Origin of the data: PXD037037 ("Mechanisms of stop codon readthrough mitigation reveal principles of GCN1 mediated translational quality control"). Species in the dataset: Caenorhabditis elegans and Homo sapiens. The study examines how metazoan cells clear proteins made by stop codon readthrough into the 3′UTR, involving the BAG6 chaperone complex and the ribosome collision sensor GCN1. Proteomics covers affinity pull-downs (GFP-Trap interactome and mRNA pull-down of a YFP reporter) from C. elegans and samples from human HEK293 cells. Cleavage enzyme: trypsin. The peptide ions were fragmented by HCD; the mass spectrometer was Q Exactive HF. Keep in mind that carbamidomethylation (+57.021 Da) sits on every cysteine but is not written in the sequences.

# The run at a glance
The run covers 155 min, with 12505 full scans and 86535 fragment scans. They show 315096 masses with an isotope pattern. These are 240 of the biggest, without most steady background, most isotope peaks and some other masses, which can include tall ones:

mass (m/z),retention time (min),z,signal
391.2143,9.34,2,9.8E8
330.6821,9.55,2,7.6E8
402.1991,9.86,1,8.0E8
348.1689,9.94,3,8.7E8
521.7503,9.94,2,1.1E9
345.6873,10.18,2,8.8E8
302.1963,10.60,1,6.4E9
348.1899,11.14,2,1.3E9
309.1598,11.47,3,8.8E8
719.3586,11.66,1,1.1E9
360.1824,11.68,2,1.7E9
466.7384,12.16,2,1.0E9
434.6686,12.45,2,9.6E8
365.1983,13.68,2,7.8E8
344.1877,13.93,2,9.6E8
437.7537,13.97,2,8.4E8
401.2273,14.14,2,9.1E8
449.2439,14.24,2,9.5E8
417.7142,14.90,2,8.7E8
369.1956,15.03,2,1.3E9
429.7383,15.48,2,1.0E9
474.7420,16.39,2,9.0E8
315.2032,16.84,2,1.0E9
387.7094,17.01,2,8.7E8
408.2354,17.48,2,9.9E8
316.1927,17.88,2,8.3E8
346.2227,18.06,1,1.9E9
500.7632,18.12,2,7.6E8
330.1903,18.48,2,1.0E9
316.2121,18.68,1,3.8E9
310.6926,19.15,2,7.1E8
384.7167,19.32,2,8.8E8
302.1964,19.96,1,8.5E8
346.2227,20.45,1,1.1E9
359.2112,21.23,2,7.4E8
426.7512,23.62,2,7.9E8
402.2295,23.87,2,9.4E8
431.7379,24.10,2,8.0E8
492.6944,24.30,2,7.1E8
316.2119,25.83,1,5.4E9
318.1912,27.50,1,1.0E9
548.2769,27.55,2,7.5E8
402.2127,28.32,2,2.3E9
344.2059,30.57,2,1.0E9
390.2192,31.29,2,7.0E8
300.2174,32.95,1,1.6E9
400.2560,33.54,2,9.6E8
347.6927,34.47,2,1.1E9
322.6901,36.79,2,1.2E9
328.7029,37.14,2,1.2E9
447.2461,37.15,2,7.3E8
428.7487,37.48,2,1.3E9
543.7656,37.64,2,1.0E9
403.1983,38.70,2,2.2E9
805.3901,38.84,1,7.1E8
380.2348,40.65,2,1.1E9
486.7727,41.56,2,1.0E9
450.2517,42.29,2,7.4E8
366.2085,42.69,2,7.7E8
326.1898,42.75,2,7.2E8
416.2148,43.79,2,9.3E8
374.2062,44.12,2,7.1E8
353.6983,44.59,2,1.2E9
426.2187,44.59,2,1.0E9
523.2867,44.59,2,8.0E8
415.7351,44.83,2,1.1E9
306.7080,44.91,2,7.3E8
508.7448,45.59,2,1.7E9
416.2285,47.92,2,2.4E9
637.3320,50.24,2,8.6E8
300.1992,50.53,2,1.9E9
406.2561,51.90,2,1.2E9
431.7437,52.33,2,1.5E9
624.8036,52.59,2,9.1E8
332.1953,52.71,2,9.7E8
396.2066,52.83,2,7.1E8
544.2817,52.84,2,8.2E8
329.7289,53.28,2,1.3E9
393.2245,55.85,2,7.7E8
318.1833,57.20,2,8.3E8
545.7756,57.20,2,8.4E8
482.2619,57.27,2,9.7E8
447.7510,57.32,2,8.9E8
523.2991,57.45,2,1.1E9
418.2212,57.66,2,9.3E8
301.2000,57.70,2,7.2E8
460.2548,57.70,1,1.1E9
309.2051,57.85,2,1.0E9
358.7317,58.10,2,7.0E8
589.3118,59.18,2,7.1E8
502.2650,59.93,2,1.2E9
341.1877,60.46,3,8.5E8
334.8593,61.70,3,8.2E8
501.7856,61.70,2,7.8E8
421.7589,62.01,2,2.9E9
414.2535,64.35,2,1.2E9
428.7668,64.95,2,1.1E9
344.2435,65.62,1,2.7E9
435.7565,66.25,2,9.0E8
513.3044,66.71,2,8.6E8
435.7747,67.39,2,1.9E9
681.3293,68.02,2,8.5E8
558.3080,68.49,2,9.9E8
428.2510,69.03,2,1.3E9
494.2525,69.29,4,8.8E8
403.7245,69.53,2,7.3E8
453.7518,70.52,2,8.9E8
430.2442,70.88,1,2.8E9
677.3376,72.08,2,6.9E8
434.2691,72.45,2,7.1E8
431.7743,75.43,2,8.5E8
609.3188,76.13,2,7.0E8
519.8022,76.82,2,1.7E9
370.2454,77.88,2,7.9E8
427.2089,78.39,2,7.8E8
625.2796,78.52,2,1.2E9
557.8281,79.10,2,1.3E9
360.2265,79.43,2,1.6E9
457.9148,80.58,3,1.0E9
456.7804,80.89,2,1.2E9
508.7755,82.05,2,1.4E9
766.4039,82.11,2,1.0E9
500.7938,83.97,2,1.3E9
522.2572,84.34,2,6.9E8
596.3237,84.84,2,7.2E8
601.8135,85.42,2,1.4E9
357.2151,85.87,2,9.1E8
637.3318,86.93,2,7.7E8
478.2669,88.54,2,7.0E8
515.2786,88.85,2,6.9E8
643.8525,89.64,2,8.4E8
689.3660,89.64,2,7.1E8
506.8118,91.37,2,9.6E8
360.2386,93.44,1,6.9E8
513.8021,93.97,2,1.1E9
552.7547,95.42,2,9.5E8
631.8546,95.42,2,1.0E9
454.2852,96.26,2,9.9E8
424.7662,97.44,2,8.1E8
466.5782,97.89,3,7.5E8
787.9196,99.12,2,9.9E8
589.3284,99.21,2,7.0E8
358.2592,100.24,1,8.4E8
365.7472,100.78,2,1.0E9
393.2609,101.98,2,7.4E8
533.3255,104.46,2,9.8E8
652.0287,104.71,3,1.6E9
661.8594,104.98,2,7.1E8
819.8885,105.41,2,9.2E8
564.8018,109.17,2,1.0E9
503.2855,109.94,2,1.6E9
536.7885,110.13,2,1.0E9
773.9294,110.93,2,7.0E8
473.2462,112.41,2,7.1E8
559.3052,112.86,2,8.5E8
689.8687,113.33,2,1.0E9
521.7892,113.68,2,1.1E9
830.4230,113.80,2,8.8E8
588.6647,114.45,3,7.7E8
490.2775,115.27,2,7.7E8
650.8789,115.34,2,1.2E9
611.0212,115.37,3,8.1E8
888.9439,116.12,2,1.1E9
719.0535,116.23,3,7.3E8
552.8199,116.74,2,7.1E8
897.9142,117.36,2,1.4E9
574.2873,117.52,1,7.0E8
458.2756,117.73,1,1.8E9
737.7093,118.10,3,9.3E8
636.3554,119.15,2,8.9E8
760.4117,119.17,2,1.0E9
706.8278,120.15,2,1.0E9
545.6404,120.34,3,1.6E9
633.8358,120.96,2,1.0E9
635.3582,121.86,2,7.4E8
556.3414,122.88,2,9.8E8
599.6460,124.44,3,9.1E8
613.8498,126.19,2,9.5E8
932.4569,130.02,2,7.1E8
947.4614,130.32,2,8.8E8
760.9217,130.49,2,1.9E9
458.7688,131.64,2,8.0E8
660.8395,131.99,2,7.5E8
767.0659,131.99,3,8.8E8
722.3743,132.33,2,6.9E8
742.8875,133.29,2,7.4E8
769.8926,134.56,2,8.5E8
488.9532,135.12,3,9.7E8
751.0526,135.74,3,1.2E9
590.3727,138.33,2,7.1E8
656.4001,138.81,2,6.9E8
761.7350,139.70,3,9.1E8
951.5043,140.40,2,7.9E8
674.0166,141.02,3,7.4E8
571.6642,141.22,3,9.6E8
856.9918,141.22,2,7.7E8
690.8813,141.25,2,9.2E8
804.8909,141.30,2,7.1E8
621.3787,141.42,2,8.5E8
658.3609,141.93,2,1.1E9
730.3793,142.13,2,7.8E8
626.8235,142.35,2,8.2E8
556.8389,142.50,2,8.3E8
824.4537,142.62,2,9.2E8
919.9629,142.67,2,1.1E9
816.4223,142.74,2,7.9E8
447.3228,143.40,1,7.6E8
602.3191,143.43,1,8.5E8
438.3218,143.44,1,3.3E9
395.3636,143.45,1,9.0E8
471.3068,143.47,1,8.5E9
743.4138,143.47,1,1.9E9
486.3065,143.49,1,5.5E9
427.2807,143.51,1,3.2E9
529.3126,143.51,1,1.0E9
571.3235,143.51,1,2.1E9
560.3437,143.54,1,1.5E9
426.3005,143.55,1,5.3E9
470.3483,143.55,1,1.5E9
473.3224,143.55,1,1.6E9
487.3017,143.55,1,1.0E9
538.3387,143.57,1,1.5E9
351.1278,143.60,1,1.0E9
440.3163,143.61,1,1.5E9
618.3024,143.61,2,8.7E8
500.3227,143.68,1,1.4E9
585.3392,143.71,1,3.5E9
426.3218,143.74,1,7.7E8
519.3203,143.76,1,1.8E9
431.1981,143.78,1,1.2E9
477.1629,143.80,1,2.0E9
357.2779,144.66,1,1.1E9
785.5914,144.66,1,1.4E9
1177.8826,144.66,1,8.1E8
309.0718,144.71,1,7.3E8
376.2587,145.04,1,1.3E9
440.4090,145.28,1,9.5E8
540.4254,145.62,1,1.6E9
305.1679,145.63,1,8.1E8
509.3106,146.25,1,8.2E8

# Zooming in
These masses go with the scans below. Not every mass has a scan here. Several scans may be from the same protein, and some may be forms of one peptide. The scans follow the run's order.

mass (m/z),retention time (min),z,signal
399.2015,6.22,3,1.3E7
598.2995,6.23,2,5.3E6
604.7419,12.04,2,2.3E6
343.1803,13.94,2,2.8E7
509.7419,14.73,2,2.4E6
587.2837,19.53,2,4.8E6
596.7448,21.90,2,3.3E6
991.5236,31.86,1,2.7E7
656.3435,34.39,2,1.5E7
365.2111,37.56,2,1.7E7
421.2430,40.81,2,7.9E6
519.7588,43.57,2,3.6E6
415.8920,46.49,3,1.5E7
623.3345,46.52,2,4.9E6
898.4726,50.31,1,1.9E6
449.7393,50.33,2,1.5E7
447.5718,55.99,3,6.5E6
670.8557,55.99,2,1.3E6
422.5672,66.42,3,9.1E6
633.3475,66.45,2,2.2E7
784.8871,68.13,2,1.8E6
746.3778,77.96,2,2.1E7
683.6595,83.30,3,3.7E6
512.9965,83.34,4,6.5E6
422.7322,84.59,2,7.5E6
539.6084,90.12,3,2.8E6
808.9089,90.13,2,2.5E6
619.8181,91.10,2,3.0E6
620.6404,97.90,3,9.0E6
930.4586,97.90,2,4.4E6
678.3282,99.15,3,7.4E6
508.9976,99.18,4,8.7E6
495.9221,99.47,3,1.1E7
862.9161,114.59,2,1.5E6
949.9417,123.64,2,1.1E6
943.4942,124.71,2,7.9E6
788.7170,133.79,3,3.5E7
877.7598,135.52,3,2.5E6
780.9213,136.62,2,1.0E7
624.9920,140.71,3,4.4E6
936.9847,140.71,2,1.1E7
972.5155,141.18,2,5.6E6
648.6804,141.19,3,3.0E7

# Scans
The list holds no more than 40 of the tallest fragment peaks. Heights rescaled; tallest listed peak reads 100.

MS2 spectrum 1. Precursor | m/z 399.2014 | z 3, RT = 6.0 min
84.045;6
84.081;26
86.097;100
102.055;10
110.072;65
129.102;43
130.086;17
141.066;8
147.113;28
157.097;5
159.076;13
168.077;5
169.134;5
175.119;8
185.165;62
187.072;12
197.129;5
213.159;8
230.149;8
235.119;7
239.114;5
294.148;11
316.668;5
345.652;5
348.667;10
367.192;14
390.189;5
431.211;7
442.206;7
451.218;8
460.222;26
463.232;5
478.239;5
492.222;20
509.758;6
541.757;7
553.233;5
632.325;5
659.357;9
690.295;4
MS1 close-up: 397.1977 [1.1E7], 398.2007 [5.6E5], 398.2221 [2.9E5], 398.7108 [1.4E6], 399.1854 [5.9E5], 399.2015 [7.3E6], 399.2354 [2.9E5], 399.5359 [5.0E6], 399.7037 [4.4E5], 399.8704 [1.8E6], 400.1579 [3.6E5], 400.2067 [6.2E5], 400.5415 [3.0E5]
Annotation:
m/z 147.113: y1+
m/z 294.148: y2+
m/z 431.211: y3+
m/z 348.667: y5++
m/z 492.222: y8++
m/z 541.757: y9++
m/z 213.159: b2+
m/z 129.102: y1-H2O+
m/z 130.086: y1-NH3+
m/z 230.149: y2-CH4SO+
m/z 632.325: y5-CH4SO+
m/z 316.668: y5-CH4SO++
m/z 460.222: y8-CH4SO++
m/z 509.758: y9-CH4SO++
m/z 185.165: a2+
m/z 157.097: internal-VG
m/z 159.076: internal-GE-CO
m/z 187.072: internal-GE
m/z 239.114: internal-TH
m/z 84.045: E-H2O immonium
m/z 84.081: K-NH3 immonium
m/z 86.097: L/I immonium
m/z 102.055: E immonium
m/z 110.072: H immonium
Peptide: LVGETHQHM(ox)K
Confidence in the match: secure, 99%
From: NADH dehydrogenase [ubiquinone] 1 alpha subcomplex subunit 6 (nuo-3, O18236)

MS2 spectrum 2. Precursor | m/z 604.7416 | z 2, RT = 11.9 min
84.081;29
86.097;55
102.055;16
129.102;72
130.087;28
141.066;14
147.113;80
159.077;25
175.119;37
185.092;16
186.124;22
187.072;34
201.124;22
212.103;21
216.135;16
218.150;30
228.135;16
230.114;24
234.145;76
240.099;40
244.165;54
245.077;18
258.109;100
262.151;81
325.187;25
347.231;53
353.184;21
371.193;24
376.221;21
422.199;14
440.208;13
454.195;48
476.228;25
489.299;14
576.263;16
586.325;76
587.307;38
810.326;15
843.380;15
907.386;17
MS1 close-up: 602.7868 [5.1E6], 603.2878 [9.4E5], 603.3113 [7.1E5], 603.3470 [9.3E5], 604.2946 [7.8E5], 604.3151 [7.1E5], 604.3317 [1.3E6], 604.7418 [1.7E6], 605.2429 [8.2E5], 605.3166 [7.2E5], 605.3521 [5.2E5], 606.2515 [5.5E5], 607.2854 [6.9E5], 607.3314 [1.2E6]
Annotation:
m/z 147.113: y1+
m/z 576.263: y6+
m/z 810.326: y8+
m/z 907.386: y9+
m/z 454.195: y9++
m/z 187.072: b2+
m/z 129.102: y1-H2O+
m/z 130.087: y1-NH3+
m/z 843.380: y9-CH4SO+
m/z 422.199: y9-CH4SO++
m/z 159.077: a2+
m/z 84.081: K-NH3 immonium
m/z 102.055: E immonium
Peptide: ADDPSM(ox)GEGADK
Confidence in the match: probable, 90%
From: Acetylcholine regulator unc-18 (unc-18, P34815)

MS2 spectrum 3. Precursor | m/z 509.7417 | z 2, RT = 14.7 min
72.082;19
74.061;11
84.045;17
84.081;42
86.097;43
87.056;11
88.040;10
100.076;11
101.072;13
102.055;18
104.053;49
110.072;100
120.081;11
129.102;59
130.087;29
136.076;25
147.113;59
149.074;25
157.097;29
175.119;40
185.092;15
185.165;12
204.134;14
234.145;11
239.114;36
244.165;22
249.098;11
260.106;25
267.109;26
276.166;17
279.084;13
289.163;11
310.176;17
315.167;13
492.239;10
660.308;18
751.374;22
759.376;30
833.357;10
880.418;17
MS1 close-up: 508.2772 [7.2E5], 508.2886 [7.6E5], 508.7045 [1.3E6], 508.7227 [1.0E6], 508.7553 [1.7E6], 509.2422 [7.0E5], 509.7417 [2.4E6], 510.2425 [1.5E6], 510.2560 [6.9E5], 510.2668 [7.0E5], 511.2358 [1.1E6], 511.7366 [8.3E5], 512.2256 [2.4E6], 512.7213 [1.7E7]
Annotation:
m/z 175.119: y1+
m/z 289.163: y2+
m/z 660.308: y5+
m/z 759.376: y6+
m/z 260.106: b2+
m/z 72.082: V immonium
m/z 84.045: E-H2O immonium
m/z 87.056: N immonium
m/z 101.072: Q immonium
m/z 102.055: E immonium
m/z 104.053: M immonium
Peptide: MQVNQENR
Confidence in the match: probable, 95%
From: Dolichyl-diphosphooligosaccharide--protein glycosyltransferase subunit dad-1 (dad-1, P52872)

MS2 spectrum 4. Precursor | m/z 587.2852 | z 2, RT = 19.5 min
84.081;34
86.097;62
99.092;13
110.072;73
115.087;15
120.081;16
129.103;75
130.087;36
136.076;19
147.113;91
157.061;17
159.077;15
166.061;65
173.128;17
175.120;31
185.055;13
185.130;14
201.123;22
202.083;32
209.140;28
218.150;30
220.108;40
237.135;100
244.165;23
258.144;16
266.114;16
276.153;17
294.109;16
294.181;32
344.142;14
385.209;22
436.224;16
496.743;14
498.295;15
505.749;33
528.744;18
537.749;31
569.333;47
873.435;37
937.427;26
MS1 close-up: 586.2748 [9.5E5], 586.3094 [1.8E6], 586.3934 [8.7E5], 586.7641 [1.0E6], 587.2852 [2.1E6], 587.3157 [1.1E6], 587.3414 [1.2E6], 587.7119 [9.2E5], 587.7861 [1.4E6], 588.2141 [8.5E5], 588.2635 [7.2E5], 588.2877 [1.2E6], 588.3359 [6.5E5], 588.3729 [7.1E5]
Annotation:
m/z 147.113: y1+
m/z 218.150: y2+
m/z 436.224: y4+
m/z 937.427: y9+
m/z 537.749: y10++
m/z 237.135: b2+
m/z 129.103: y1-H2O+
m/z 130.087: y1-NH3+
m/z 201.123: y2-NH3+
m/z 873.435: y9-CH4SO+
m/z 505.749: y10-CH4SO++
m/z 528.744: y10-H2O++
m/z 209.140: a2+
m/z 185.130: internal-AI
m/z 84.081: K-NH3 immonium
m/z 86.097: L/I immonium
m/z 110.072: H immonium
Peptide: VHSDDAIAM(ox)AK
Confidence in the match: secure, 99%
From: Bifunctional L-3-cyanoalanine synthase/cysteine synthase (cysl-2, O45679)

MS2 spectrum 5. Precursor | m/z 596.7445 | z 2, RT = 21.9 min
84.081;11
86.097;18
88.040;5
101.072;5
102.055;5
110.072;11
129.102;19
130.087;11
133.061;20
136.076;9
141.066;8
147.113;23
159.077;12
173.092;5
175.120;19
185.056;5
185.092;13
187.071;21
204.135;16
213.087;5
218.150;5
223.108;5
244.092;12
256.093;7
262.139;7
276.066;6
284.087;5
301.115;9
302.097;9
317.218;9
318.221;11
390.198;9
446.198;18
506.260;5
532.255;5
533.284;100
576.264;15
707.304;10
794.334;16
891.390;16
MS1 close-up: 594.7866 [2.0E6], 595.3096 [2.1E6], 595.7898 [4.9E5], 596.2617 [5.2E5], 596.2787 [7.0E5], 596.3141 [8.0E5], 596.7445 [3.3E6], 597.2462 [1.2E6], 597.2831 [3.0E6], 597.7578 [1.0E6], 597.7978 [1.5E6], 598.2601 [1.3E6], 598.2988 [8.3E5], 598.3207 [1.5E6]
Against scan 2, this peptide measures about 15.99 Da lighter. The peaks in common include scan 2's b2+, y1+ and y6+. Shifted by that mass, divided by the ion's charge: scan 2's y8+ to 794.334, y9+ to 891.390, y9++ to 446.198.
Annotation:
m/z 147.113: y1+
m/z 262.139: y2+
m/z 390.198: y4+
m/z 576.264: y6+
m/z 707.304: y7+
m/z 794.334: y8+
m/z 891.390: y9+
m/z 446.198: y9++
m/z 187.071: b2+
m/z 302.097: b3+
m/z 129.102: y1-H2O+
m/z 130.087: y1-NH3+
m/z 284.087: b3-H2O+
m/z 159.077: a2+
m/z 244.092: internal-GEG
m/z 84.081: K-NH3 immonium
m/z 88.040: D immonium
m/z 102.055: E immonium
Peptide: ADDPSMGEGADK
Confidence in the match: secure, 99%
From: Acetylcholine regulator unc-18 (unc-18, P34815)

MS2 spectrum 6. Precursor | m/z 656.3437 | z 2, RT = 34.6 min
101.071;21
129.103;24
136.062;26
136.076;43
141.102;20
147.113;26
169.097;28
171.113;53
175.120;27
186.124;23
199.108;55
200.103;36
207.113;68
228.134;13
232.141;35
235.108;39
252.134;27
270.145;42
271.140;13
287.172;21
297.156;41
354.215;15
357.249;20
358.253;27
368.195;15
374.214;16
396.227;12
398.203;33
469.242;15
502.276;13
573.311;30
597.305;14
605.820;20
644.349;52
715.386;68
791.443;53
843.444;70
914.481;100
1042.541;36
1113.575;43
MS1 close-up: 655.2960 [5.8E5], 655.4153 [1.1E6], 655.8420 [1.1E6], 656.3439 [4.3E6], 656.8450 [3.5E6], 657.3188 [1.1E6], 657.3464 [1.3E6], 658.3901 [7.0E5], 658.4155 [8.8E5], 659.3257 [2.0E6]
Annotation: no ion series assigned
Peptide: not identified

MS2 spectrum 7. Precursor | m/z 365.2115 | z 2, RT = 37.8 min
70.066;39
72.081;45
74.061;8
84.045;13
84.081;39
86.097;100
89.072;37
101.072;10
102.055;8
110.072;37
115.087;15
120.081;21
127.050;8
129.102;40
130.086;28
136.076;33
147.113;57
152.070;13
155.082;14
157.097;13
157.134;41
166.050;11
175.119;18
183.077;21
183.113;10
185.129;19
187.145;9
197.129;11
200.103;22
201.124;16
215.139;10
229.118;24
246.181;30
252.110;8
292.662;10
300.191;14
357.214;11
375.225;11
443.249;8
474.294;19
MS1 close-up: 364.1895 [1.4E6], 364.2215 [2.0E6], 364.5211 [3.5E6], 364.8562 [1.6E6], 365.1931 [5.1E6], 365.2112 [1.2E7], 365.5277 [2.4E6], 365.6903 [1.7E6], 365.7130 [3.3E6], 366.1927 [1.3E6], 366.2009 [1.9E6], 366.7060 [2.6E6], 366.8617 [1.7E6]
Annotation:
m/z 147.113: y1+
m/z 246.181: y2+
m/z 375.225: y3+
m/z 157.097: b2+
m/z 130.086: y1-NH3+
m/z 357.214: y3-H2O+
m/z 129.102: a2+
m/z 70.066: P immonium
m/z 72.081: V immonium
m/z 74.061: T immonium
m/z 84.045: E-H2O immonium
m/z 84.081: K-NH3 immonium
m/z 102.055: E immonium
Peptide: GVPTEVK
Confidence in the match: uncertain, 60%

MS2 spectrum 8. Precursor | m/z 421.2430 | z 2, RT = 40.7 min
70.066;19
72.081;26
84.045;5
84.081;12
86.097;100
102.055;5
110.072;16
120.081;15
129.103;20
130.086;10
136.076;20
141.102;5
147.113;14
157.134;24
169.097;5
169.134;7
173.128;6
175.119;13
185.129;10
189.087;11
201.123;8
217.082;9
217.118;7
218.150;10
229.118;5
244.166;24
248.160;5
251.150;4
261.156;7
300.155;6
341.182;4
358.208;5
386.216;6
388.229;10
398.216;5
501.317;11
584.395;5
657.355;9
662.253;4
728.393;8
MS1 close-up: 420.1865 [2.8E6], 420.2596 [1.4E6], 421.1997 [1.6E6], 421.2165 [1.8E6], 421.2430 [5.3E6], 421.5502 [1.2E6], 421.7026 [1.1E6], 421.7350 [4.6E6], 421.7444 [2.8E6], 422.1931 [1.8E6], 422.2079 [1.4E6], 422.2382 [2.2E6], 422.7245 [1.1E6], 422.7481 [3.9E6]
Annotation:
m/z 147.113: y1+
m/z 244.166: y2+
m/z 358.208: y3+
m/z 657.355: y6+
m/z 728.393: y7+
m/z 185.129: b2+
m/z 300.155: b3+
m/z 129.103: y1-H2O+
m/z 130.086: y1-NH3+
m/z 341.182: y3-NH3+
m/z 157.134: a2+
m/z 201.123: internal-DL-CO
m/z 229.118: internal-DL
m/z 70.066: P immonium
m/z 84.081: K-NH3 immonium
m/z 86.097: L/I immonium
Peptide: LADLANPK
Confidence in the match: secure, 99%
From: Piwi domain-containing protein (ppw-1, Q86NJ8)

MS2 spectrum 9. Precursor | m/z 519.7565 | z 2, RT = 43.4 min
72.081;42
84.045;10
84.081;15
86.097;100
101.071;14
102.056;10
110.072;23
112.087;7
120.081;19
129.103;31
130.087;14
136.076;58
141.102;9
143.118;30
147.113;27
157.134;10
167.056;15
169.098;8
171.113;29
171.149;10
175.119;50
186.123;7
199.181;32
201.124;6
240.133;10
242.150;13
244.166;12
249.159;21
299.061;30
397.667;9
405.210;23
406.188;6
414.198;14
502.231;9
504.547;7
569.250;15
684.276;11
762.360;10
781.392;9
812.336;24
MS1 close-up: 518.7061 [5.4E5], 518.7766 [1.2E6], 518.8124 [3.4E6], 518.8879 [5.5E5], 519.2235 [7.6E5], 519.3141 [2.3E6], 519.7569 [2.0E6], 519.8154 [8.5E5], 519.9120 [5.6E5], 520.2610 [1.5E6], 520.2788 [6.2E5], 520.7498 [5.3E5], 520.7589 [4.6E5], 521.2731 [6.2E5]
Annotation:
m/z 175.119: y1+
m/z 406.188: y3+
m/z 569.250: y4+
m/z 684.276: y5+
m/z 812.336: y6+
m/z 397.667: y6-H2O++
m/z 199.181: a2+
m/z 84.045: Q-NH3 immonium
m/z 86.097: L/I immonium
m/z 101.071: Q immonium
m/z 112.087: R-NH3 immonium
m/z 136.076: Y immonium
Peptide: LIQDYCAR
Confidence in the match: secure, 99%
From: Acetylcholine regulator unc-18 (unc-18, P34815)

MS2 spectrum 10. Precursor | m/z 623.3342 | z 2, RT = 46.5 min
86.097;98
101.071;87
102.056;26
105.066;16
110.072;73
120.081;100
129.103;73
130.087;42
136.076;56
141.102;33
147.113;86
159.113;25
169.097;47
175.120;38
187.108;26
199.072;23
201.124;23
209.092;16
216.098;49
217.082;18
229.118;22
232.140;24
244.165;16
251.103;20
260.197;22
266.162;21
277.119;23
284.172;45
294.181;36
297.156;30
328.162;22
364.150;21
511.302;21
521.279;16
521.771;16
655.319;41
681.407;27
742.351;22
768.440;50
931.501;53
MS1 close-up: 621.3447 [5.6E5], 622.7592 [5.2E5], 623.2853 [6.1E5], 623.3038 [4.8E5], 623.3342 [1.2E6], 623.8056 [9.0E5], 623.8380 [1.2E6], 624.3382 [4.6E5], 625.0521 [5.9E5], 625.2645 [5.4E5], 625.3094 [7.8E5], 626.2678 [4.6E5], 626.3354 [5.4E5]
Annotation:
m/z 147.113: y1+
m/z 284.172: y2+
m/z 511.302: y4+
m/z 681.407: y6+
m/z 768.440: y7+
m/z 931.501: y8+
m/z 187.108: b2+
m/z 129.103: y1-H2O+
m/z 130.087: y1-NH3+
m/z 266.162: y2-H2O+
m/z 521.279: y9-H2O++
m/z 521.771: y9-NH3++
m/z 169.097: b2-H2O+
m/z 297.156: b3-H2O+
m/z 159.113: a2+
m/z 216.098: internal-SQ
m/z 251.103: internal-YS
m/z 86.097: L/I immonium
m/z 101.071: Q immonium
m/z 110.072: H immonium
m/z 136.076: Y immonium
Peptide: VSQYSGINLHK
Confidence in the match: secure, 99%
From: Probable protein phosphatase 2C T23F11.1 (ppm-2, P49596)

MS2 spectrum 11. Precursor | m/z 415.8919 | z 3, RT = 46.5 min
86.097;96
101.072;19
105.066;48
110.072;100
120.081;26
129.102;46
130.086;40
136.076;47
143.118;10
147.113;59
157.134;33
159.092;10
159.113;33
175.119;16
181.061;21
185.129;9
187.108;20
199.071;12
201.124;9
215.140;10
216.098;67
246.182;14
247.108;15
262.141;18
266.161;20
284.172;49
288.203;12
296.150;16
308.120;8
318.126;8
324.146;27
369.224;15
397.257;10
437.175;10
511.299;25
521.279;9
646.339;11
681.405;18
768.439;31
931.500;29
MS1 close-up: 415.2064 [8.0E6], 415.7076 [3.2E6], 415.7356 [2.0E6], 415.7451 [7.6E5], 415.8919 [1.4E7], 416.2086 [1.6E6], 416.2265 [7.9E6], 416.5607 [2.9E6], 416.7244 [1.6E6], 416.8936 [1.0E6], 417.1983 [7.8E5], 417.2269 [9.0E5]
The same neutral mass as scan 10, in a different charge state and at about the same time. Shared peaks include scan 10's b2+, y1+, y2+, y4+, y6+, y7+ and y8+.
Annotation:
m/z 147.113: y1+
m/z 284.172: y2+
m/z 397.257: y3+
m/z 511.299: y4+
m/z 681.405: y6+
m/z 768.439: y7+
m/z 931.500: y8+
m/z 187.108: b2+
m/z 129.102: y1-H2O+
m/z 130.086: y1-NH3+
m/z 266.161: y2-H2O+
m/z 521.279: y9-H2O++
m/z 159.113: a2+
m/z 216.098: internal-SQ
m/z 86.097: L/I immonium
m/z 101.072: Q immonium
m/z 110.072: H immonium
m/z 136.076: Y immonium
Peptide: VSQYSGINLHK
Confidence in the match: secure, 99%
From: Probable protein phosphatase 2C T23F11.1 (ppm-2, P49596)

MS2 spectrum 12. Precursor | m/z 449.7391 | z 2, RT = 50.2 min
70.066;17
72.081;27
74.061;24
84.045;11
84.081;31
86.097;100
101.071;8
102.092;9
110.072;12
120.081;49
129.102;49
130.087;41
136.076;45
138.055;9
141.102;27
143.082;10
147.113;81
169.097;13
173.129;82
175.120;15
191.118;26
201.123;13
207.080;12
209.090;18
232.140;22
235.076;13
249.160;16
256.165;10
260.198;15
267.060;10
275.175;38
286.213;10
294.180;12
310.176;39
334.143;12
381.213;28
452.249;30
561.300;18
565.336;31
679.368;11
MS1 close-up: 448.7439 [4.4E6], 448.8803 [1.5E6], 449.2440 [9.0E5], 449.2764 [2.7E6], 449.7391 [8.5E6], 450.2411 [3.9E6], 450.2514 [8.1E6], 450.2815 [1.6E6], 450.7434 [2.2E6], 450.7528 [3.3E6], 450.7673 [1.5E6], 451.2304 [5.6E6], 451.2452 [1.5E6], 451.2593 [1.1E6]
Annotation:
m/z 147.113: y1+
m/z 310.176: y2+
m/z 381.213: y3+
m/z 452.249: y4+
m/z 565.336: y5+
m/z 235.076: b2+
m/z 334.143: b3+
m/z 129.102: y1-H2O+
m/z 130.087: y1-NH3+
m/z 207.080: a2+
m/z 143.082: internal-AA
m/z 256.165: internal-LAA
m/z 72.081: V immonium
m/z 84.081: K-NH3 immonium
m/z 86.097: L/I immonium
m/z 136.076: Y immonium
Peptide: M(ox)SVLAAYK
Confidence in the match: secure, 99%
From: NADH dehydrogenase [ubiquinone] 1 alpha subcomplex subunit 6 (nuo-3, O18236)

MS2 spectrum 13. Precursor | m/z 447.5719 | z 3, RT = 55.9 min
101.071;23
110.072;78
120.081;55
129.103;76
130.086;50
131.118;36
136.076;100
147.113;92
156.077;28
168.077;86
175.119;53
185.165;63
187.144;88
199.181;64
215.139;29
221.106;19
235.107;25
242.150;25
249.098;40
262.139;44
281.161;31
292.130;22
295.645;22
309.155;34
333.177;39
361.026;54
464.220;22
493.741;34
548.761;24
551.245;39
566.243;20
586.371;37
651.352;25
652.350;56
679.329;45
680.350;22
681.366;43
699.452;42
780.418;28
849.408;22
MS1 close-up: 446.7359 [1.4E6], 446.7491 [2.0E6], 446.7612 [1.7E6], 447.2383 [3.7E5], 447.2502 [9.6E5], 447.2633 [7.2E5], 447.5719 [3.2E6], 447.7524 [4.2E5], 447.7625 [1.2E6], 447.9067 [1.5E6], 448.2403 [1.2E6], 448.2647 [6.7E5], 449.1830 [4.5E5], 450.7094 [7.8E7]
Annotation:
m/z 147.113: y1+
m/z 262.139: y2+
m/z 333.177: y3+
m/z 464.220: y4+
m/z 551.245: y5+
m/z 849.408: y8+
m/z 493.741: y9++
m/z 129.103: y1-H2O+
m/z 130.086: y1-NH3+
m/z 548.761: y10-H2O++
m/z 199.181: a2+
m/z 101.071: Q immonium
m/z 110.072: H immonium
Peptide: LLQHANISMADK
Confidence in the match: secure, 99%
From: Acetylcholine regulator unc-18 (unc-18, P34815)

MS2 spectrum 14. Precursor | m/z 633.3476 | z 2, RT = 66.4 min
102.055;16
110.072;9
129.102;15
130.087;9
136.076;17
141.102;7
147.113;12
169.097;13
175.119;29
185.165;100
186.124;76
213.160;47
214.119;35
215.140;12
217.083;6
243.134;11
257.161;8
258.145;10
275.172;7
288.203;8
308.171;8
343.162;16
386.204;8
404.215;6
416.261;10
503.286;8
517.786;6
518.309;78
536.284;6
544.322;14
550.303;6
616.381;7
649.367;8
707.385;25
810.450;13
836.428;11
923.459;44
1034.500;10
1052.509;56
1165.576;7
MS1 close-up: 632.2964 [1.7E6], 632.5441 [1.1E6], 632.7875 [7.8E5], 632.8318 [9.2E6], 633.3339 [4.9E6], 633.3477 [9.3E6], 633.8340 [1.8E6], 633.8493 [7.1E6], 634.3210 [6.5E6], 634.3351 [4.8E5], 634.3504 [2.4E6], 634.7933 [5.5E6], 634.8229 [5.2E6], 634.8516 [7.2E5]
Annotation:
m/z 147.113: y1+
m/z 275.172: y2+
m/z 404.215: y3+
m/z 503.286: y4+
m/z 810.450: y7+
m/z 214.119: b2+
m/z 343.162: b3+
m/z 129.102: y1-H2O+
m/z 130.087: y1-NH3+
m/z 257.161: y2-H2O+
m/z 258.145: y2-NH3+
m/z 386.204: y3-H2O+
m/z 517.786: y9-H2O++
m/z 186.124: a2+
m/z 308.171: internal-LGH
m/z 102.055: E immonium
m/z 110.072: H immonium
Peptide: NVELGHLVEQK
Confidence in the match: secure, 99%
From: Acetylcholine regulator unc-18 (unc-18, P34815)

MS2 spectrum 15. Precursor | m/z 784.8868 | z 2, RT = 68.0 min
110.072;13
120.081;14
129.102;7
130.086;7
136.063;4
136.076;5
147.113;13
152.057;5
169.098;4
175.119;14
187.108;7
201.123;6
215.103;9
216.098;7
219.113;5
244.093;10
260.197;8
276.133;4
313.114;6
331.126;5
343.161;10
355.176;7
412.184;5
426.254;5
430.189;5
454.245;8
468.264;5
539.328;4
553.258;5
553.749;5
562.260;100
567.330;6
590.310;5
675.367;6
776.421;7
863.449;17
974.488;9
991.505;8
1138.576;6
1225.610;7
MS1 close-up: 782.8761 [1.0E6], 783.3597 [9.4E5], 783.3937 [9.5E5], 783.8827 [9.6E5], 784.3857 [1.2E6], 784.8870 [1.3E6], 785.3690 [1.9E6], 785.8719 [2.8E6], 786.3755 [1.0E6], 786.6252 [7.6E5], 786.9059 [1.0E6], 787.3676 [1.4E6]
Annotation:
m/z 147.113: y1+
m/z 260.197: y2+
m/z 675.367: y6+
m/z 776.421: y7+
m/z 863.449: y8+
m/z 991.505: y9+
m/z 1138.576: y10+
m/z 1225.610: y11+
m/z 215.103: b2+
m/z 343.161: b3+
m/z 430.189: b4+
m/z 129.102: y1-H2O+
m/z 130.086: y1-NH3+
m/z 974.488: y9-NH3+
m/z 412.184: b4-H2O+
m/z 187.108: a2+
m/z 313.114: internal-DQS-H2O
m/z 331.126: internal-DQS
m/z 120.081: F immonium
Peptide: VDQSFQSTSNDVIK at M+1
Confidence in the match: secure, 99%
From: a variant or close relative of Piwi domain-containing protein (ppw-1, Q86NJ8)

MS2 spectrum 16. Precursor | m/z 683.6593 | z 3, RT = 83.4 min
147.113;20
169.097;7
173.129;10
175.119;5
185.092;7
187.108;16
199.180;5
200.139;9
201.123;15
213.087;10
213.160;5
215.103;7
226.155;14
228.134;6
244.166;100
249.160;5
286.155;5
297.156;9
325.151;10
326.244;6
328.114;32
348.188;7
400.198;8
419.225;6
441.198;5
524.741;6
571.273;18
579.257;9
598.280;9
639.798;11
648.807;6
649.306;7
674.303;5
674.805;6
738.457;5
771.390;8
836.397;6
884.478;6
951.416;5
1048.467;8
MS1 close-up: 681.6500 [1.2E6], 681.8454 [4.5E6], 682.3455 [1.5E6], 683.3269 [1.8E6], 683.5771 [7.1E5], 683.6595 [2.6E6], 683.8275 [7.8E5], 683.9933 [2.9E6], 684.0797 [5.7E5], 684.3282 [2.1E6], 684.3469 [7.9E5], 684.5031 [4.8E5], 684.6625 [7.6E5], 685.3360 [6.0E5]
Annotation:
m/z 147.113: y1+
m/z 244.166: y2+
m/z 571.273: y5+
m/z 771.390: y7+
m/z 884.478: y8+
m/z 215.103: b2+
m/z 639.798: b11++
m/z 226.155: y2-H2O+
m/z 674.303: b12-H2O++
m/z 187.108: a2+
m/z 173.129: internal-LS-CO
m/z 185.092: internal-PD-CO
m/z 201.123: internal-LS
m/z 213.087: internal-PD
m/z 328.114: internal-PDD
m/z 441.198: internal-LPDD
m/z 674.805: b12-H2O++ isotope
Peptide: VDM(ox)EDAHTHLLSLPDDPK
Confidence in the match: probable, 90%
From: Probable protein phosphatase 2C T23F11.1 (ppm-2, P49596)

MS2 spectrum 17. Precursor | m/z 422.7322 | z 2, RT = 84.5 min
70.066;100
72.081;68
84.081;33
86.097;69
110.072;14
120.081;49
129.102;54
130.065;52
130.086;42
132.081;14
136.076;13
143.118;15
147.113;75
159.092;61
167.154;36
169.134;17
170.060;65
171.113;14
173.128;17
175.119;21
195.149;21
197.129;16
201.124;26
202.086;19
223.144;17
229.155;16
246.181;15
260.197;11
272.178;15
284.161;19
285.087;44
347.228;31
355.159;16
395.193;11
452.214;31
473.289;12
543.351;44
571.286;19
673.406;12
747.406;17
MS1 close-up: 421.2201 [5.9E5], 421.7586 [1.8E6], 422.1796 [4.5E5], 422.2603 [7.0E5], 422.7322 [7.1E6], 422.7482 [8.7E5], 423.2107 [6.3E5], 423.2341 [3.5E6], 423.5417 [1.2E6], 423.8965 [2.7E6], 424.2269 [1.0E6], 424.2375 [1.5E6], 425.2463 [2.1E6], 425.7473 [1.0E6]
Annotation:
m/z 147.113: y1+
m/z 260.197: y2+
m/z 347.228: y3+
m/z 543.351: y5+
m/z 272.178: y5++
m/z 129.102: y1-H2O+
m/z 130.086: y1-NH3+
m/z 169.134: internal-PV-CO
m/z 173.128: internal-SL-CO
m/z 197.129: internal-PV
m/z 201.124: internal-SL
m/z 284.161: internal-PVS
m/z 70.066: P immonium
m/z 72.081: V immonium
m/z 84.081: K-NH3 immonium
m/z 86.097: L/I immonium
m/z 159.092: W immonium
Peptide: WDPVSLK
Confidence in the match: secure, 99%
From: Uncharacterized protein (CELE_H41C03.3, O76634)

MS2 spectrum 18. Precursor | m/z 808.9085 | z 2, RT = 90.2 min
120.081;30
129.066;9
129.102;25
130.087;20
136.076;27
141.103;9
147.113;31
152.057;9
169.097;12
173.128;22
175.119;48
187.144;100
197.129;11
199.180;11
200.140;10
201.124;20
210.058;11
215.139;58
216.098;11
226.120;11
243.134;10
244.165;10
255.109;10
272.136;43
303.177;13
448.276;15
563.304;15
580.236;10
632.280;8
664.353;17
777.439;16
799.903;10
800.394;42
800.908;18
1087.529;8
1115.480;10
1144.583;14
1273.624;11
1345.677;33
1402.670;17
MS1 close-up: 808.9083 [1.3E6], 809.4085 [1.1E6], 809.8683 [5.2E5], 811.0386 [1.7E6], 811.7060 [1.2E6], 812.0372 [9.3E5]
Annotation:
m/z 175.119: y1+
m/z 1345.677: y11+
m/z 272.136: b2+
m/z 1115.480: b9+
m/z 255.109: b2-NH3+
m/z 799.903: p-H2O++
m/z 800.394: p-NH3++
Peptide: RDPQSICEELLTR
Confidence in the match: probable, 90%
From: Probable protein phosphatase 2C T23F11.1 (ppm-2, P49596)

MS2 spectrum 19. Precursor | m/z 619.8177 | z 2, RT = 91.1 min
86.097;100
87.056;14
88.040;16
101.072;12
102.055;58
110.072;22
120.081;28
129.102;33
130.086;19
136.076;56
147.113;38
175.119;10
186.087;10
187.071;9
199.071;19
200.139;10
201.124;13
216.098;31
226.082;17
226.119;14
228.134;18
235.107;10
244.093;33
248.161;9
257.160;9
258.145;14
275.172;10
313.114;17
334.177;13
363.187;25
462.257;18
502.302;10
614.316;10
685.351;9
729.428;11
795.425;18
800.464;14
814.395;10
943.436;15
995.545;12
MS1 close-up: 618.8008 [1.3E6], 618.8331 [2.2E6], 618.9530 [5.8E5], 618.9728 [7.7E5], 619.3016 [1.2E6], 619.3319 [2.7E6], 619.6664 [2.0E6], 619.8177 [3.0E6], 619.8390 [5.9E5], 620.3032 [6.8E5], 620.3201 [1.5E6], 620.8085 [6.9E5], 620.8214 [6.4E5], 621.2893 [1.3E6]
Annotation:
m/z 147.113: y1+
m/z 363.187: y3+
m/z 462.257: y4+
m/z 795.425: y7+
m/z 995.545: y9+
m/z 244.093: b2+
m/z 129.102: y1-H2O+
m/z 130.086: y1-NH3+
m/z 226.082: b2-H2O+
m/z 313.114: b3-H2O+
m/z 87.056: a1+
m/z 216.098: a2+
m/z 201.124: internal-SI
m/z 235.107: internal-SF
m/z 334.177: internal-SFV
m/z 86.097: L/I immonium
m/z 88.040: D immonium
m/z 102.055: E immonium
m/z 120.081: F immonium
Peptide: NESISFVVTDK
Confidence in the match: secure, 99%
From: Piwi domain-containing protein (ppw-1, Q86NJ8)

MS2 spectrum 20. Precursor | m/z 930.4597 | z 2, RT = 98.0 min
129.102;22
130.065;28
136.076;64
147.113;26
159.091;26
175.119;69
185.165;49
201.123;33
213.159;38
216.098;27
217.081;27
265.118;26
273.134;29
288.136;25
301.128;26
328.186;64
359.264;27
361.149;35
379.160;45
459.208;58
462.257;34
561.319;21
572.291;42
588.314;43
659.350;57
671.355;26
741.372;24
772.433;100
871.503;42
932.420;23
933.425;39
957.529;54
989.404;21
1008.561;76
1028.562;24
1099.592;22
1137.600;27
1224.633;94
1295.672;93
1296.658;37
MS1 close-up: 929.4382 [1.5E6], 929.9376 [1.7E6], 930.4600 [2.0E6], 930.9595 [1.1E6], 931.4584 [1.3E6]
Annotation:
m/z 175.119: y1+
m/z 588.314: y5+
m/z 659.350: y6+
m/z 772.433: y7+
m/z 871.503: y8+
m/z 1008.561: y9+
m/z 1137.600: y10+
m/z 1224.633: y11+
m/z 1295.672: y12+
m/z 741.372: y13++
m/z 265.118: b2+
m/z 379.160: b3+
m/z 989.404: b8+
m/z 361.149: b3-H2O+
m/z 185.165: internal-VL-CO
m/z 213.159: internal-VL
m/z 216.098: internal-TN
m/z 217.081: internal-SE
m/z 273.134: internal-NW-CO
m/z 301.128: internal-NW
m/z 136.076: Y immonium
m/z 159.091: W immonium
Peptide: YTNWASEHVLAGNLER
Confidence in the match: secure, 99%
From: glucuronosyltransferase (ugt-31, Q86S61)

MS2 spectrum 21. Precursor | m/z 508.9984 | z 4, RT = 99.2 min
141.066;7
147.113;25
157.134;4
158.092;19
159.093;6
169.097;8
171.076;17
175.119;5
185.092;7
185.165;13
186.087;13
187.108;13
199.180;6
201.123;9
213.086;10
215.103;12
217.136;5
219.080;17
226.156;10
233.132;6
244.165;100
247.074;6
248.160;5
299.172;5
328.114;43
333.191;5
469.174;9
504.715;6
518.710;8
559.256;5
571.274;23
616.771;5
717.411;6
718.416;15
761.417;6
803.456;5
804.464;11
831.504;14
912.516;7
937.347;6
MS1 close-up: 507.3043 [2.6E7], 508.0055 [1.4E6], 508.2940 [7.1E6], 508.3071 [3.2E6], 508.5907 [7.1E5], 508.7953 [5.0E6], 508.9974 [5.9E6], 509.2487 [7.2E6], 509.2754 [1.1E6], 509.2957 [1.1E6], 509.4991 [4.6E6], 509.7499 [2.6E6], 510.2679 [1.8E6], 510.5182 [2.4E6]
Against scan 16, the neutral mass is about 15.99 Da lighter. The peaks in common include that scan's b2+, y1+, y2+ and y5+.
Annotation:
m/z 147.113: y1+
m/z 244.165: y2+
m/z 571.274: y5+
m/z 215.103: b2+
m/z 518.710: b9++
m/z 226.156: y2-H2O+
m/z 187.108: a2+
m/z 328.114: internal-PDD
Peptide: VDMEDAHTHLLSLPDDPK
Confidence in the match: probable, 90%
From: Probable protein phosphatase 2C T23F11.1 (ppm-2, P49596)

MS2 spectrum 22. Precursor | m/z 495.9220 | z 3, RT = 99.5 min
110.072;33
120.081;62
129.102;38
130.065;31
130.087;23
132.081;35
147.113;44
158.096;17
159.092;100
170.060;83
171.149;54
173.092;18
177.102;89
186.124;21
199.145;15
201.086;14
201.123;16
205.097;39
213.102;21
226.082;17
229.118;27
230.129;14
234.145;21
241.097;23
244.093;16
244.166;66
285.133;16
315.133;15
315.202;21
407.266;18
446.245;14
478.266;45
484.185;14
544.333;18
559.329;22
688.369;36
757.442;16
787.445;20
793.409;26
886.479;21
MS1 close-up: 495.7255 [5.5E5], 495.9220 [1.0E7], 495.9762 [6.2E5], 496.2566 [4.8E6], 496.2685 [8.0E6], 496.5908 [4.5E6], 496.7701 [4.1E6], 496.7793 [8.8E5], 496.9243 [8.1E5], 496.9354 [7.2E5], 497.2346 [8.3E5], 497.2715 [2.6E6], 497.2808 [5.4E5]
Annotation:
m/z 147.113: y1+
m/z 407.266: y3+
m/z 757.442: y6+
m/z 886.479: y7+
m/z 129.102: y1-H2O+
m/z 130.087: y1-NH3+
m/z 484.185: b4-NH3+
m/z 230.129: a2+
m/z 315.133: internal-AEN
m/z 110.072: H immonium
m/z 120.081: F immonium
m/z 159.092: W immonium
Peptide: WAENVENVHFLK
Confidence in the match: probable, 90%
From: glucuronosyltransferase (ugt-31, Q86S61)

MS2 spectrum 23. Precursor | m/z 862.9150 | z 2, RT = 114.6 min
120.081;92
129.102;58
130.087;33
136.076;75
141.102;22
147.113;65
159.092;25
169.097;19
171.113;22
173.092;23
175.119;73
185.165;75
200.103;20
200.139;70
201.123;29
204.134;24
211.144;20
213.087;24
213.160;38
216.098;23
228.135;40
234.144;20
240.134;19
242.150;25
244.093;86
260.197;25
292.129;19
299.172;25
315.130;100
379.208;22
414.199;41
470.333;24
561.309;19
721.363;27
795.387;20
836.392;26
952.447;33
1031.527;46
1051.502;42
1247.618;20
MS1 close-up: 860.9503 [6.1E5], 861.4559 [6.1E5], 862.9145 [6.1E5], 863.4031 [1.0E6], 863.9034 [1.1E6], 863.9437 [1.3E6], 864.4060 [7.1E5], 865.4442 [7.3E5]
Annotation:
m/z 147.113: y1+
m/z 234.144: y2+
m/z 1051.502: y10+
m/z 244.093: b2+
m/z 315.130: b3+
m/z 414.199: b4+
m/z 129.102: y1-H2O+
m/z 130.087: y1-NH3+
m/z 1247.618: y12-CH4SO+
m/z 216.098: a2+
m/z 120.081: F immonium
Peptide: NEAVIM(ox)VGNFADVDSK
Confidence in the match: probable, 90%
From: Delta(24)-sterol reductase (CELE_Y7A5A.1, Q9XVZ2)

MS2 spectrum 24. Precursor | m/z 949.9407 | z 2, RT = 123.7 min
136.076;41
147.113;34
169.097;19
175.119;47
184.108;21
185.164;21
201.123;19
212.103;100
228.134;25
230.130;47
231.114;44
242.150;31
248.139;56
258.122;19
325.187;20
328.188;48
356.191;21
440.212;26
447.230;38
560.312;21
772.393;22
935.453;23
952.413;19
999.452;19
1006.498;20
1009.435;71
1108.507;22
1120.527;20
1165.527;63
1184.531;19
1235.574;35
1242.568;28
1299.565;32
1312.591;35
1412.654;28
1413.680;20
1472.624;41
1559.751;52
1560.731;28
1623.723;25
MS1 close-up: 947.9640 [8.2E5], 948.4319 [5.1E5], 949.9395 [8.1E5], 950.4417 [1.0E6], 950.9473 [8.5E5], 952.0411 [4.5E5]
Annotation: no ion series assigned
Peptide: unassigned

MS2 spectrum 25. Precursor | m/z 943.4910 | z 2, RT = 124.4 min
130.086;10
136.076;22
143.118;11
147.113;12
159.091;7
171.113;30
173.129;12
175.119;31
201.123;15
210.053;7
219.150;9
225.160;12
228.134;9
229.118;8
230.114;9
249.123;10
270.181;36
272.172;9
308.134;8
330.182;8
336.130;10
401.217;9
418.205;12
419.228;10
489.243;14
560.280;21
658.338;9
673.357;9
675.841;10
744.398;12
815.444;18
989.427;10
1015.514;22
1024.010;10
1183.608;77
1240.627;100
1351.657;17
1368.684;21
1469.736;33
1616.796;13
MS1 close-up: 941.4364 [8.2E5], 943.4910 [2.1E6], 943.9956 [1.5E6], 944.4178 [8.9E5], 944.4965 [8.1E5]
Annotation: no ion series assigned
Peptide: no reliable match

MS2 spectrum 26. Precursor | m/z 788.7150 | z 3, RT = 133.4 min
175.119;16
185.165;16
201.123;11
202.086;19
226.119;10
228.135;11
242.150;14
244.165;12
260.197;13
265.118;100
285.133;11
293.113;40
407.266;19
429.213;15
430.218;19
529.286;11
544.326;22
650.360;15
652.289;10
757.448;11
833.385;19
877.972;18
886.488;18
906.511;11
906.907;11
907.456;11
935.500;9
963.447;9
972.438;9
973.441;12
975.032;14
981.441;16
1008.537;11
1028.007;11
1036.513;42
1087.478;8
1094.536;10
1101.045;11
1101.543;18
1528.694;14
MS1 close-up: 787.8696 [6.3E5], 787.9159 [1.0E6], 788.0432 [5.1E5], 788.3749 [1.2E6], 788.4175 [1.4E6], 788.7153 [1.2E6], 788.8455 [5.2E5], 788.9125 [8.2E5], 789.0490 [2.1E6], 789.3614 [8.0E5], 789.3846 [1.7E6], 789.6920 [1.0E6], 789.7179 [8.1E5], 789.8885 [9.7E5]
Compared with scan 22, the neutral mass is about 878.38 Da heavier. The peaks in common include that scan's y3+, y6+ and y7+.
Annotation:
m/z 260.197: y2+
m/z 407.266: y3+
m/z 544.326: y4+
m/z 757.448: y6+
m/z 886.488: y7+
m/z 877.972: y14++
m/z 935.500: y15++
m/z 1036.513: y17++
m/z 1101.045: y18++
m/z 293.113: b2+
m/z 1028.007: y17-NH3++
m/z 265.118: a2+
m/z 1101.543: y18++ isotope
Peptide: YESDDLRWAENVENVHFLK
Confidence in the match: secure, 99%
From: glucuronosyltransferase (ugt-31, Q86S61)

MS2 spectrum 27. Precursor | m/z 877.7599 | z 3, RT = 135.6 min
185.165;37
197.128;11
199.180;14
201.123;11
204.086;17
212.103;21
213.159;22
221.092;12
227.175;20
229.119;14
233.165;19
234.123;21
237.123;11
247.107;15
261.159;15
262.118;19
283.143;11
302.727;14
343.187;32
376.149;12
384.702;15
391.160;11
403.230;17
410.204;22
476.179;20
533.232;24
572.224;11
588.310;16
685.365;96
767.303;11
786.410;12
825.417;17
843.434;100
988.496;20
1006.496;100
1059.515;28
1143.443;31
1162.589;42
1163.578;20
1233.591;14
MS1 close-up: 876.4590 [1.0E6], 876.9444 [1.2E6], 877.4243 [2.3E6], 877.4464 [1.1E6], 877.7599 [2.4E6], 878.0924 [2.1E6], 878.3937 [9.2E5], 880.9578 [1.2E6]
Annotation:
m/z 403.230: y3+
m/z 588.310: y5+
m/z 685.365: y6+
m/z 343.187: y6++
m/z 786.410: y7+
m/z 843.434: y8+
m/z 1006.496: y9+
m/z 1162.589: y11+
m/z 213.159: b2+
m/z 384.702: y7-H2O++
m/z 825.417: y8-H2O+
m/z 988.496: y9-H2O+
m/z 185.165: a2+
m/z 201.123: internal-DL-CO
m/z 221.092: internal-YG
m/z 229.119: internal-DL
m/z 234.123: internal-FN-CO
m/z 262.118: internal-FN
Peptide: LVP(ox)GTNYSMFNDLGVYGTPGQVER at M+1
Confidence in the match: uncertain, 55%
Next best: LVPGTNYSM(ox)FNDLGVYGTPGQVER at M+1 - outside chance, 35%
These differ only in where the modification sits.
From: Delta(24)-sterol reductase (CELE_Y7A5A.1, Q9XVZ2)

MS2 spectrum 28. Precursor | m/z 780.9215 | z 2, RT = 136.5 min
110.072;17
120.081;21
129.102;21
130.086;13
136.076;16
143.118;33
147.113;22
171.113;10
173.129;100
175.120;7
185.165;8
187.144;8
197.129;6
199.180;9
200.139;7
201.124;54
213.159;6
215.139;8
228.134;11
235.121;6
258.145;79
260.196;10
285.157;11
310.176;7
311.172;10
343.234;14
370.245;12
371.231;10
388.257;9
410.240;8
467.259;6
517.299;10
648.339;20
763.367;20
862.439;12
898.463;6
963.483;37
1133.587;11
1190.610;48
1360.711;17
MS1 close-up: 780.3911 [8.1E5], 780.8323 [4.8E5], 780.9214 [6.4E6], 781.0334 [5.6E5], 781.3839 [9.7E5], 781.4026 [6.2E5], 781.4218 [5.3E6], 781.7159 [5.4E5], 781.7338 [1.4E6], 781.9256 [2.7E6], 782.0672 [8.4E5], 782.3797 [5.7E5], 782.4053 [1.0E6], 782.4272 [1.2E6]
Annotation:
m/z 147.113: y1+
m/z 260.196: y2+
m/z 388.257: y3+
m/z 517.299: y4+
m/z 648.339: y5+
m/z 763.367: y6+
m/z 862.439: y7+
m/z 963.483: y8+
m/z 1133.587: y10+
m/z 1190.610: y11+
m/z 1360.711: y13+
m/z 201.124: b2+
m/z 258.145: b3+
m/z 371.231: b4+
m/z 129.102: y1-H2O+
m/z 130.086: y1-NH3+
m/z 370.245: y3-H2O+
m/z 410.240: b5-H2O+
m/z 467.259: b6-H2O+
m/z 173.129: a2+
m/z 343.234: a4+
m/z 143.118: internal-GI-CO
m/z 171.113: internal-GI
m/z 187.144: internal-IT-CO
m/z 197.129: internal-IT-H2O
m/z 215.139: internal-IT
m/z 228.134: internal-GIG
m/z 285.157: internal-GIGG
Peptide: TVGIGGITVDMEQIK
Confidence in the match: secure, 99%
From: glucuronosyltransferase (ugt-31, Q86S61)

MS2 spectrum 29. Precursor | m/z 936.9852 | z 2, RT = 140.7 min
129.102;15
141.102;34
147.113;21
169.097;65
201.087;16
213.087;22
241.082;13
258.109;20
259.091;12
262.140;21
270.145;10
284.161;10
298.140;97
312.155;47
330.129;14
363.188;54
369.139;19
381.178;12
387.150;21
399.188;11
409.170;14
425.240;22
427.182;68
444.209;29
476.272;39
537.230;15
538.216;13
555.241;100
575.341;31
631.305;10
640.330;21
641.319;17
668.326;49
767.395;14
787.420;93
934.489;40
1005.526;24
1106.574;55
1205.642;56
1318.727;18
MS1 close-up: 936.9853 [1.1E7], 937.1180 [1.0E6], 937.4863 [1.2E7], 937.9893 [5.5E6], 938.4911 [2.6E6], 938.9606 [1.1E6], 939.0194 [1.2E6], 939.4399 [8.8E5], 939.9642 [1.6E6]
Annotation:
m/z 147.113: y1+
m/z 262.140: y2+
m/z 363.188: y3+
m/z 476.272: y4+
m/z 575.341: y5+
m/z 787.420: y7+
m/z 934.489: y8+
m/z 1005.526: y9+
m/z 1106.574: y10+
m/z 1205.642: y11+
m/z 1318.727: y12+
m/z 169.097: b2+
m/z 298.140: b3+
m/z 427.182: b4+
m/z 555.241: b5+
m/z 668.326: b6+
m/z 767.395: b7+
m/z 129.102: y1-H2O+
m/z 409.170: b4-H2O+
m/z 537.230: b5-H2O+
m/z 538.216: b5-NH3+
m/z 141.102: a2+
m/z 270.145: a3+
m/z 399.188: a4+
m/z 640.330: a6+
m/z 201.087: internal-AE
m/z 213.087: internal-PD
m/z 241.082: internal-EE-H2O
m/z 258.109: internal-EQ
m/z 259.091: internal-EE
m/z 312.155: internal-PDV
m/z 330.129: internal-AEE
m/z 369.139: internal-EEQ-H2O
m/z 387.150: internal-EEQ
m/z 425.240: internal-PDVI
m/z 641.319: internal-PDVITD
Peptide: PAEEQIVTAFPDVITDK
Confidence in the match: secure, 99%
From: Probable protein phosphatase 2C T23F11.1 (ppm-2, P49596)

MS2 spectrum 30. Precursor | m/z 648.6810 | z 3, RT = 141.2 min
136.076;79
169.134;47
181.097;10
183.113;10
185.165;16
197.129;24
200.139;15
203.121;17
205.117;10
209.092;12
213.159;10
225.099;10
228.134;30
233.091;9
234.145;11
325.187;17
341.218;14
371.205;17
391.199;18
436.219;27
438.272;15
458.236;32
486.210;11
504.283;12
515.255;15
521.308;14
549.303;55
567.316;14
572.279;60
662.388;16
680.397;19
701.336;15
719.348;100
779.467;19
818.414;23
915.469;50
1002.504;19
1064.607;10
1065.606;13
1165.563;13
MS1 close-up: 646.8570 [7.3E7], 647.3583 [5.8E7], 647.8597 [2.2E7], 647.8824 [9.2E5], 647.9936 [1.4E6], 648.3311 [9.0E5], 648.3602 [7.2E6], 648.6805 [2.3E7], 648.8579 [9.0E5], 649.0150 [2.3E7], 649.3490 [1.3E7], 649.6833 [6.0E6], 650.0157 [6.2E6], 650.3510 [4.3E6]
Annotation:
m/z 234.145: y2+
m/z 371.205: y3+
m/z 458.236: y4+
m/z 515.255: y5+
m/z 572.279: y6+
m/z 719.348: y7+
m/z 818.414: y8+
m/z 915.469: y9+
m/z 1002.504: y10+
m/z 1165.563: y11+
m/z 567.316: b5+
m/z 680.397: b6+
m/z 779.467: b7+
m/z 701.336: y7-H2O+
m/z 209.092: b2-H2O+
m/z 436.219: b4-H2O+
m/z 549.303: b5-H2O+
m/z 662.388: b6-H2O+
m/z 169.134: internal-PV-CO
m/z 185.165: internal-LV-CO
m/z 197.129: internal-PV
m/z 200.139: internal-LN-CO
m/z 213.159: internal-LV
m/z 225.099: internal-SH
m/z 228.134: internal-LN
m/z 325.187: internal-PLN
m/z 341.218: internal-LNI
m/z 438.272: internal-PLNI
m/z 136.076: Y immonium
Peptide: EPLNILVYSPVFGGSHSK
Confidence in the match: secure, 99%
From: glucuronosyltransferase (ugt-31, Q86S61)

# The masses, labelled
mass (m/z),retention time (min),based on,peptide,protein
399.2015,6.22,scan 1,LVGETHQHM(ox)K,nuo-3
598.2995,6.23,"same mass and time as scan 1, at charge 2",LVGETHQHM(ox)K,nuo-3
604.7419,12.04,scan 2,ADDPSM(ox)GEGADK,unc-18
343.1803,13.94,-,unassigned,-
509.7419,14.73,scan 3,MQVNQENR,dad-1
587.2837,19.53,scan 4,VHSDDAIAM(ox)AK,cysl-2
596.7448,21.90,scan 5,ADDPSMGEGADK,unc-18
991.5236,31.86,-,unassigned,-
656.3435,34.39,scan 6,unassigned,-
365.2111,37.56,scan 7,GVPTEVK (uncertain),-
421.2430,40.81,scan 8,LADLANPK,ppw-1
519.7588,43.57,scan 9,LIQDYCAR,unc-18
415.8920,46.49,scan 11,VSQYSGINLHK,ppm-2
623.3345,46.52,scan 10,VSQYSGINLHK,ppm-2
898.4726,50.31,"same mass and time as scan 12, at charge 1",M(ox)SVLAAYK,nuo-3
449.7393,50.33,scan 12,M(ox)SVLAAYK,nuo-3
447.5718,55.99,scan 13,LLQHANISMADK,unc-18
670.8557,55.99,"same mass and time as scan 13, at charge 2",LLQHANISMADK,unc-18
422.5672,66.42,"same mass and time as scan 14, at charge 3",NVELGHLVEQK,unc-18
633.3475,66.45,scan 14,NVELGHLVEQK,unc-18
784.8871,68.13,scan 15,VDQSFQSTSNDVIK at M+1,a variant or close relative of ppw-1
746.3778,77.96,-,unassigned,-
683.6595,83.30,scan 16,VDM(ox)EDAHTHLLSLPDDPK,ppm-2
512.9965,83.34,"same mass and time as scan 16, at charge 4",VDM(ox)EDAHTHLLSLPDDPK,ppm-2
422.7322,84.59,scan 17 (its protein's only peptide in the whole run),WDPVSLK,Uncharacterized protein (O76634) (rests on one peptide)
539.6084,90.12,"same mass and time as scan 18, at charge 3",RDPQSICEELLTR,ppm-2
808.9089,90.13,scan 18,RDPQSICEELLTR,ppm-2
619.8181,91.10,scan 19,NESISFVVTDK,ppw-1
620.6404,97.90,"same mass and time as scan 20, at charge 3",YTNWASEHVLAGNLER,ugt-31
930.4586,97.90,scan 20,YTNWASEHVLAGNLER,ugt-31
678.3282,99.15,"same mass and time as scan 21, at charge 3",VDMEDAHTHLLSLPDDPK,ppm-2
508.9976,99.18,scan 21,VDMEDAHTHLLSLPDDPK,ppm-2
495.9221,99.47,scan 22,WAENVENVHFLK,ugt-31
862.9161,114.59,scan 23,NEAVIM(ox)VGNFADVDSK,Delta(24)-sterol reductase (Q9XVZ2)
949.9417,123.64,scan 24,unassigned,-
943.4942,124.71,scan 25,unassigned,-
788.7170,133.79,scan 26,YESDDLRWAENVENVHFLK,ugt-31
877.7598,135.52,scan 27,LVP(ox)GTNYSMFNDLGVYGTPGQVER at M+1 (site uncertain),Delta(24)-sterol reductase (Q9XVZ2)
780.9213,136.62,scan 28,TVGIGGITVDMEQIK,ugt-31
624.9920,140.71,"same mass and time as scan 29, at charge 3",PAEEQIVTAFPDVITDK,ppm-2
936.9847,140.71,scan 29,PAEEQIVTAFPDVITDK,ppm-2
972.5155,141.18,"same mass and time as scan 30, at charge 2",EPLNILVYSPVFGGSHSK,ugt-31
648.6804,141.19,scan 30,EPLNILVYSPVFGGSHSK,ugt-31

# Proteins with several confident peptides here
- Scans 1 and 12: 2 peptides of NADH dehydrogenase [ubiquinone] 1 alpha subcomplex subunit 6 (nuo-3, O18236). These scans cover residues 32-39 and 85-94 of its 131 residues.
- Scans 2, 5, 9, 13 and 14: 4 peptides of Acetylcholine regulator unc-18 (unc-18, P34815). These scans cover residues 87-94, 196-206, 212-223 and 425-436 of its 591 residues.
- Scans 8, 15 and 19: 3 peptides of Piwi domain-containing protein (ppw-1, Q86NJ8) or of its close relatives.
- Scans 10, 11, 16, 18, 21 and 29: 4 peptides of Probable protein phosphatase 2C T23F11.1 (ppm-2, P49596). These scans cover residues 34-51, 66-76, 199-215 and 251-263 of its 356 residues.
- Scans 20, 22, 26, 28 and 30: 5 peptides of glucuronosyltransferase (ugt-31, Q86S61). These scans cover residues 15-32, 204-219, 267-281 and 337-355 of its 521 residues.
- Scans 23 and 27: 2 peptides of Delta(24)-sterol reductase (CELE_Y7A5A.1, Q9XVZ2). These scans cover residues 268-283 and 430-453 of its 538 residues.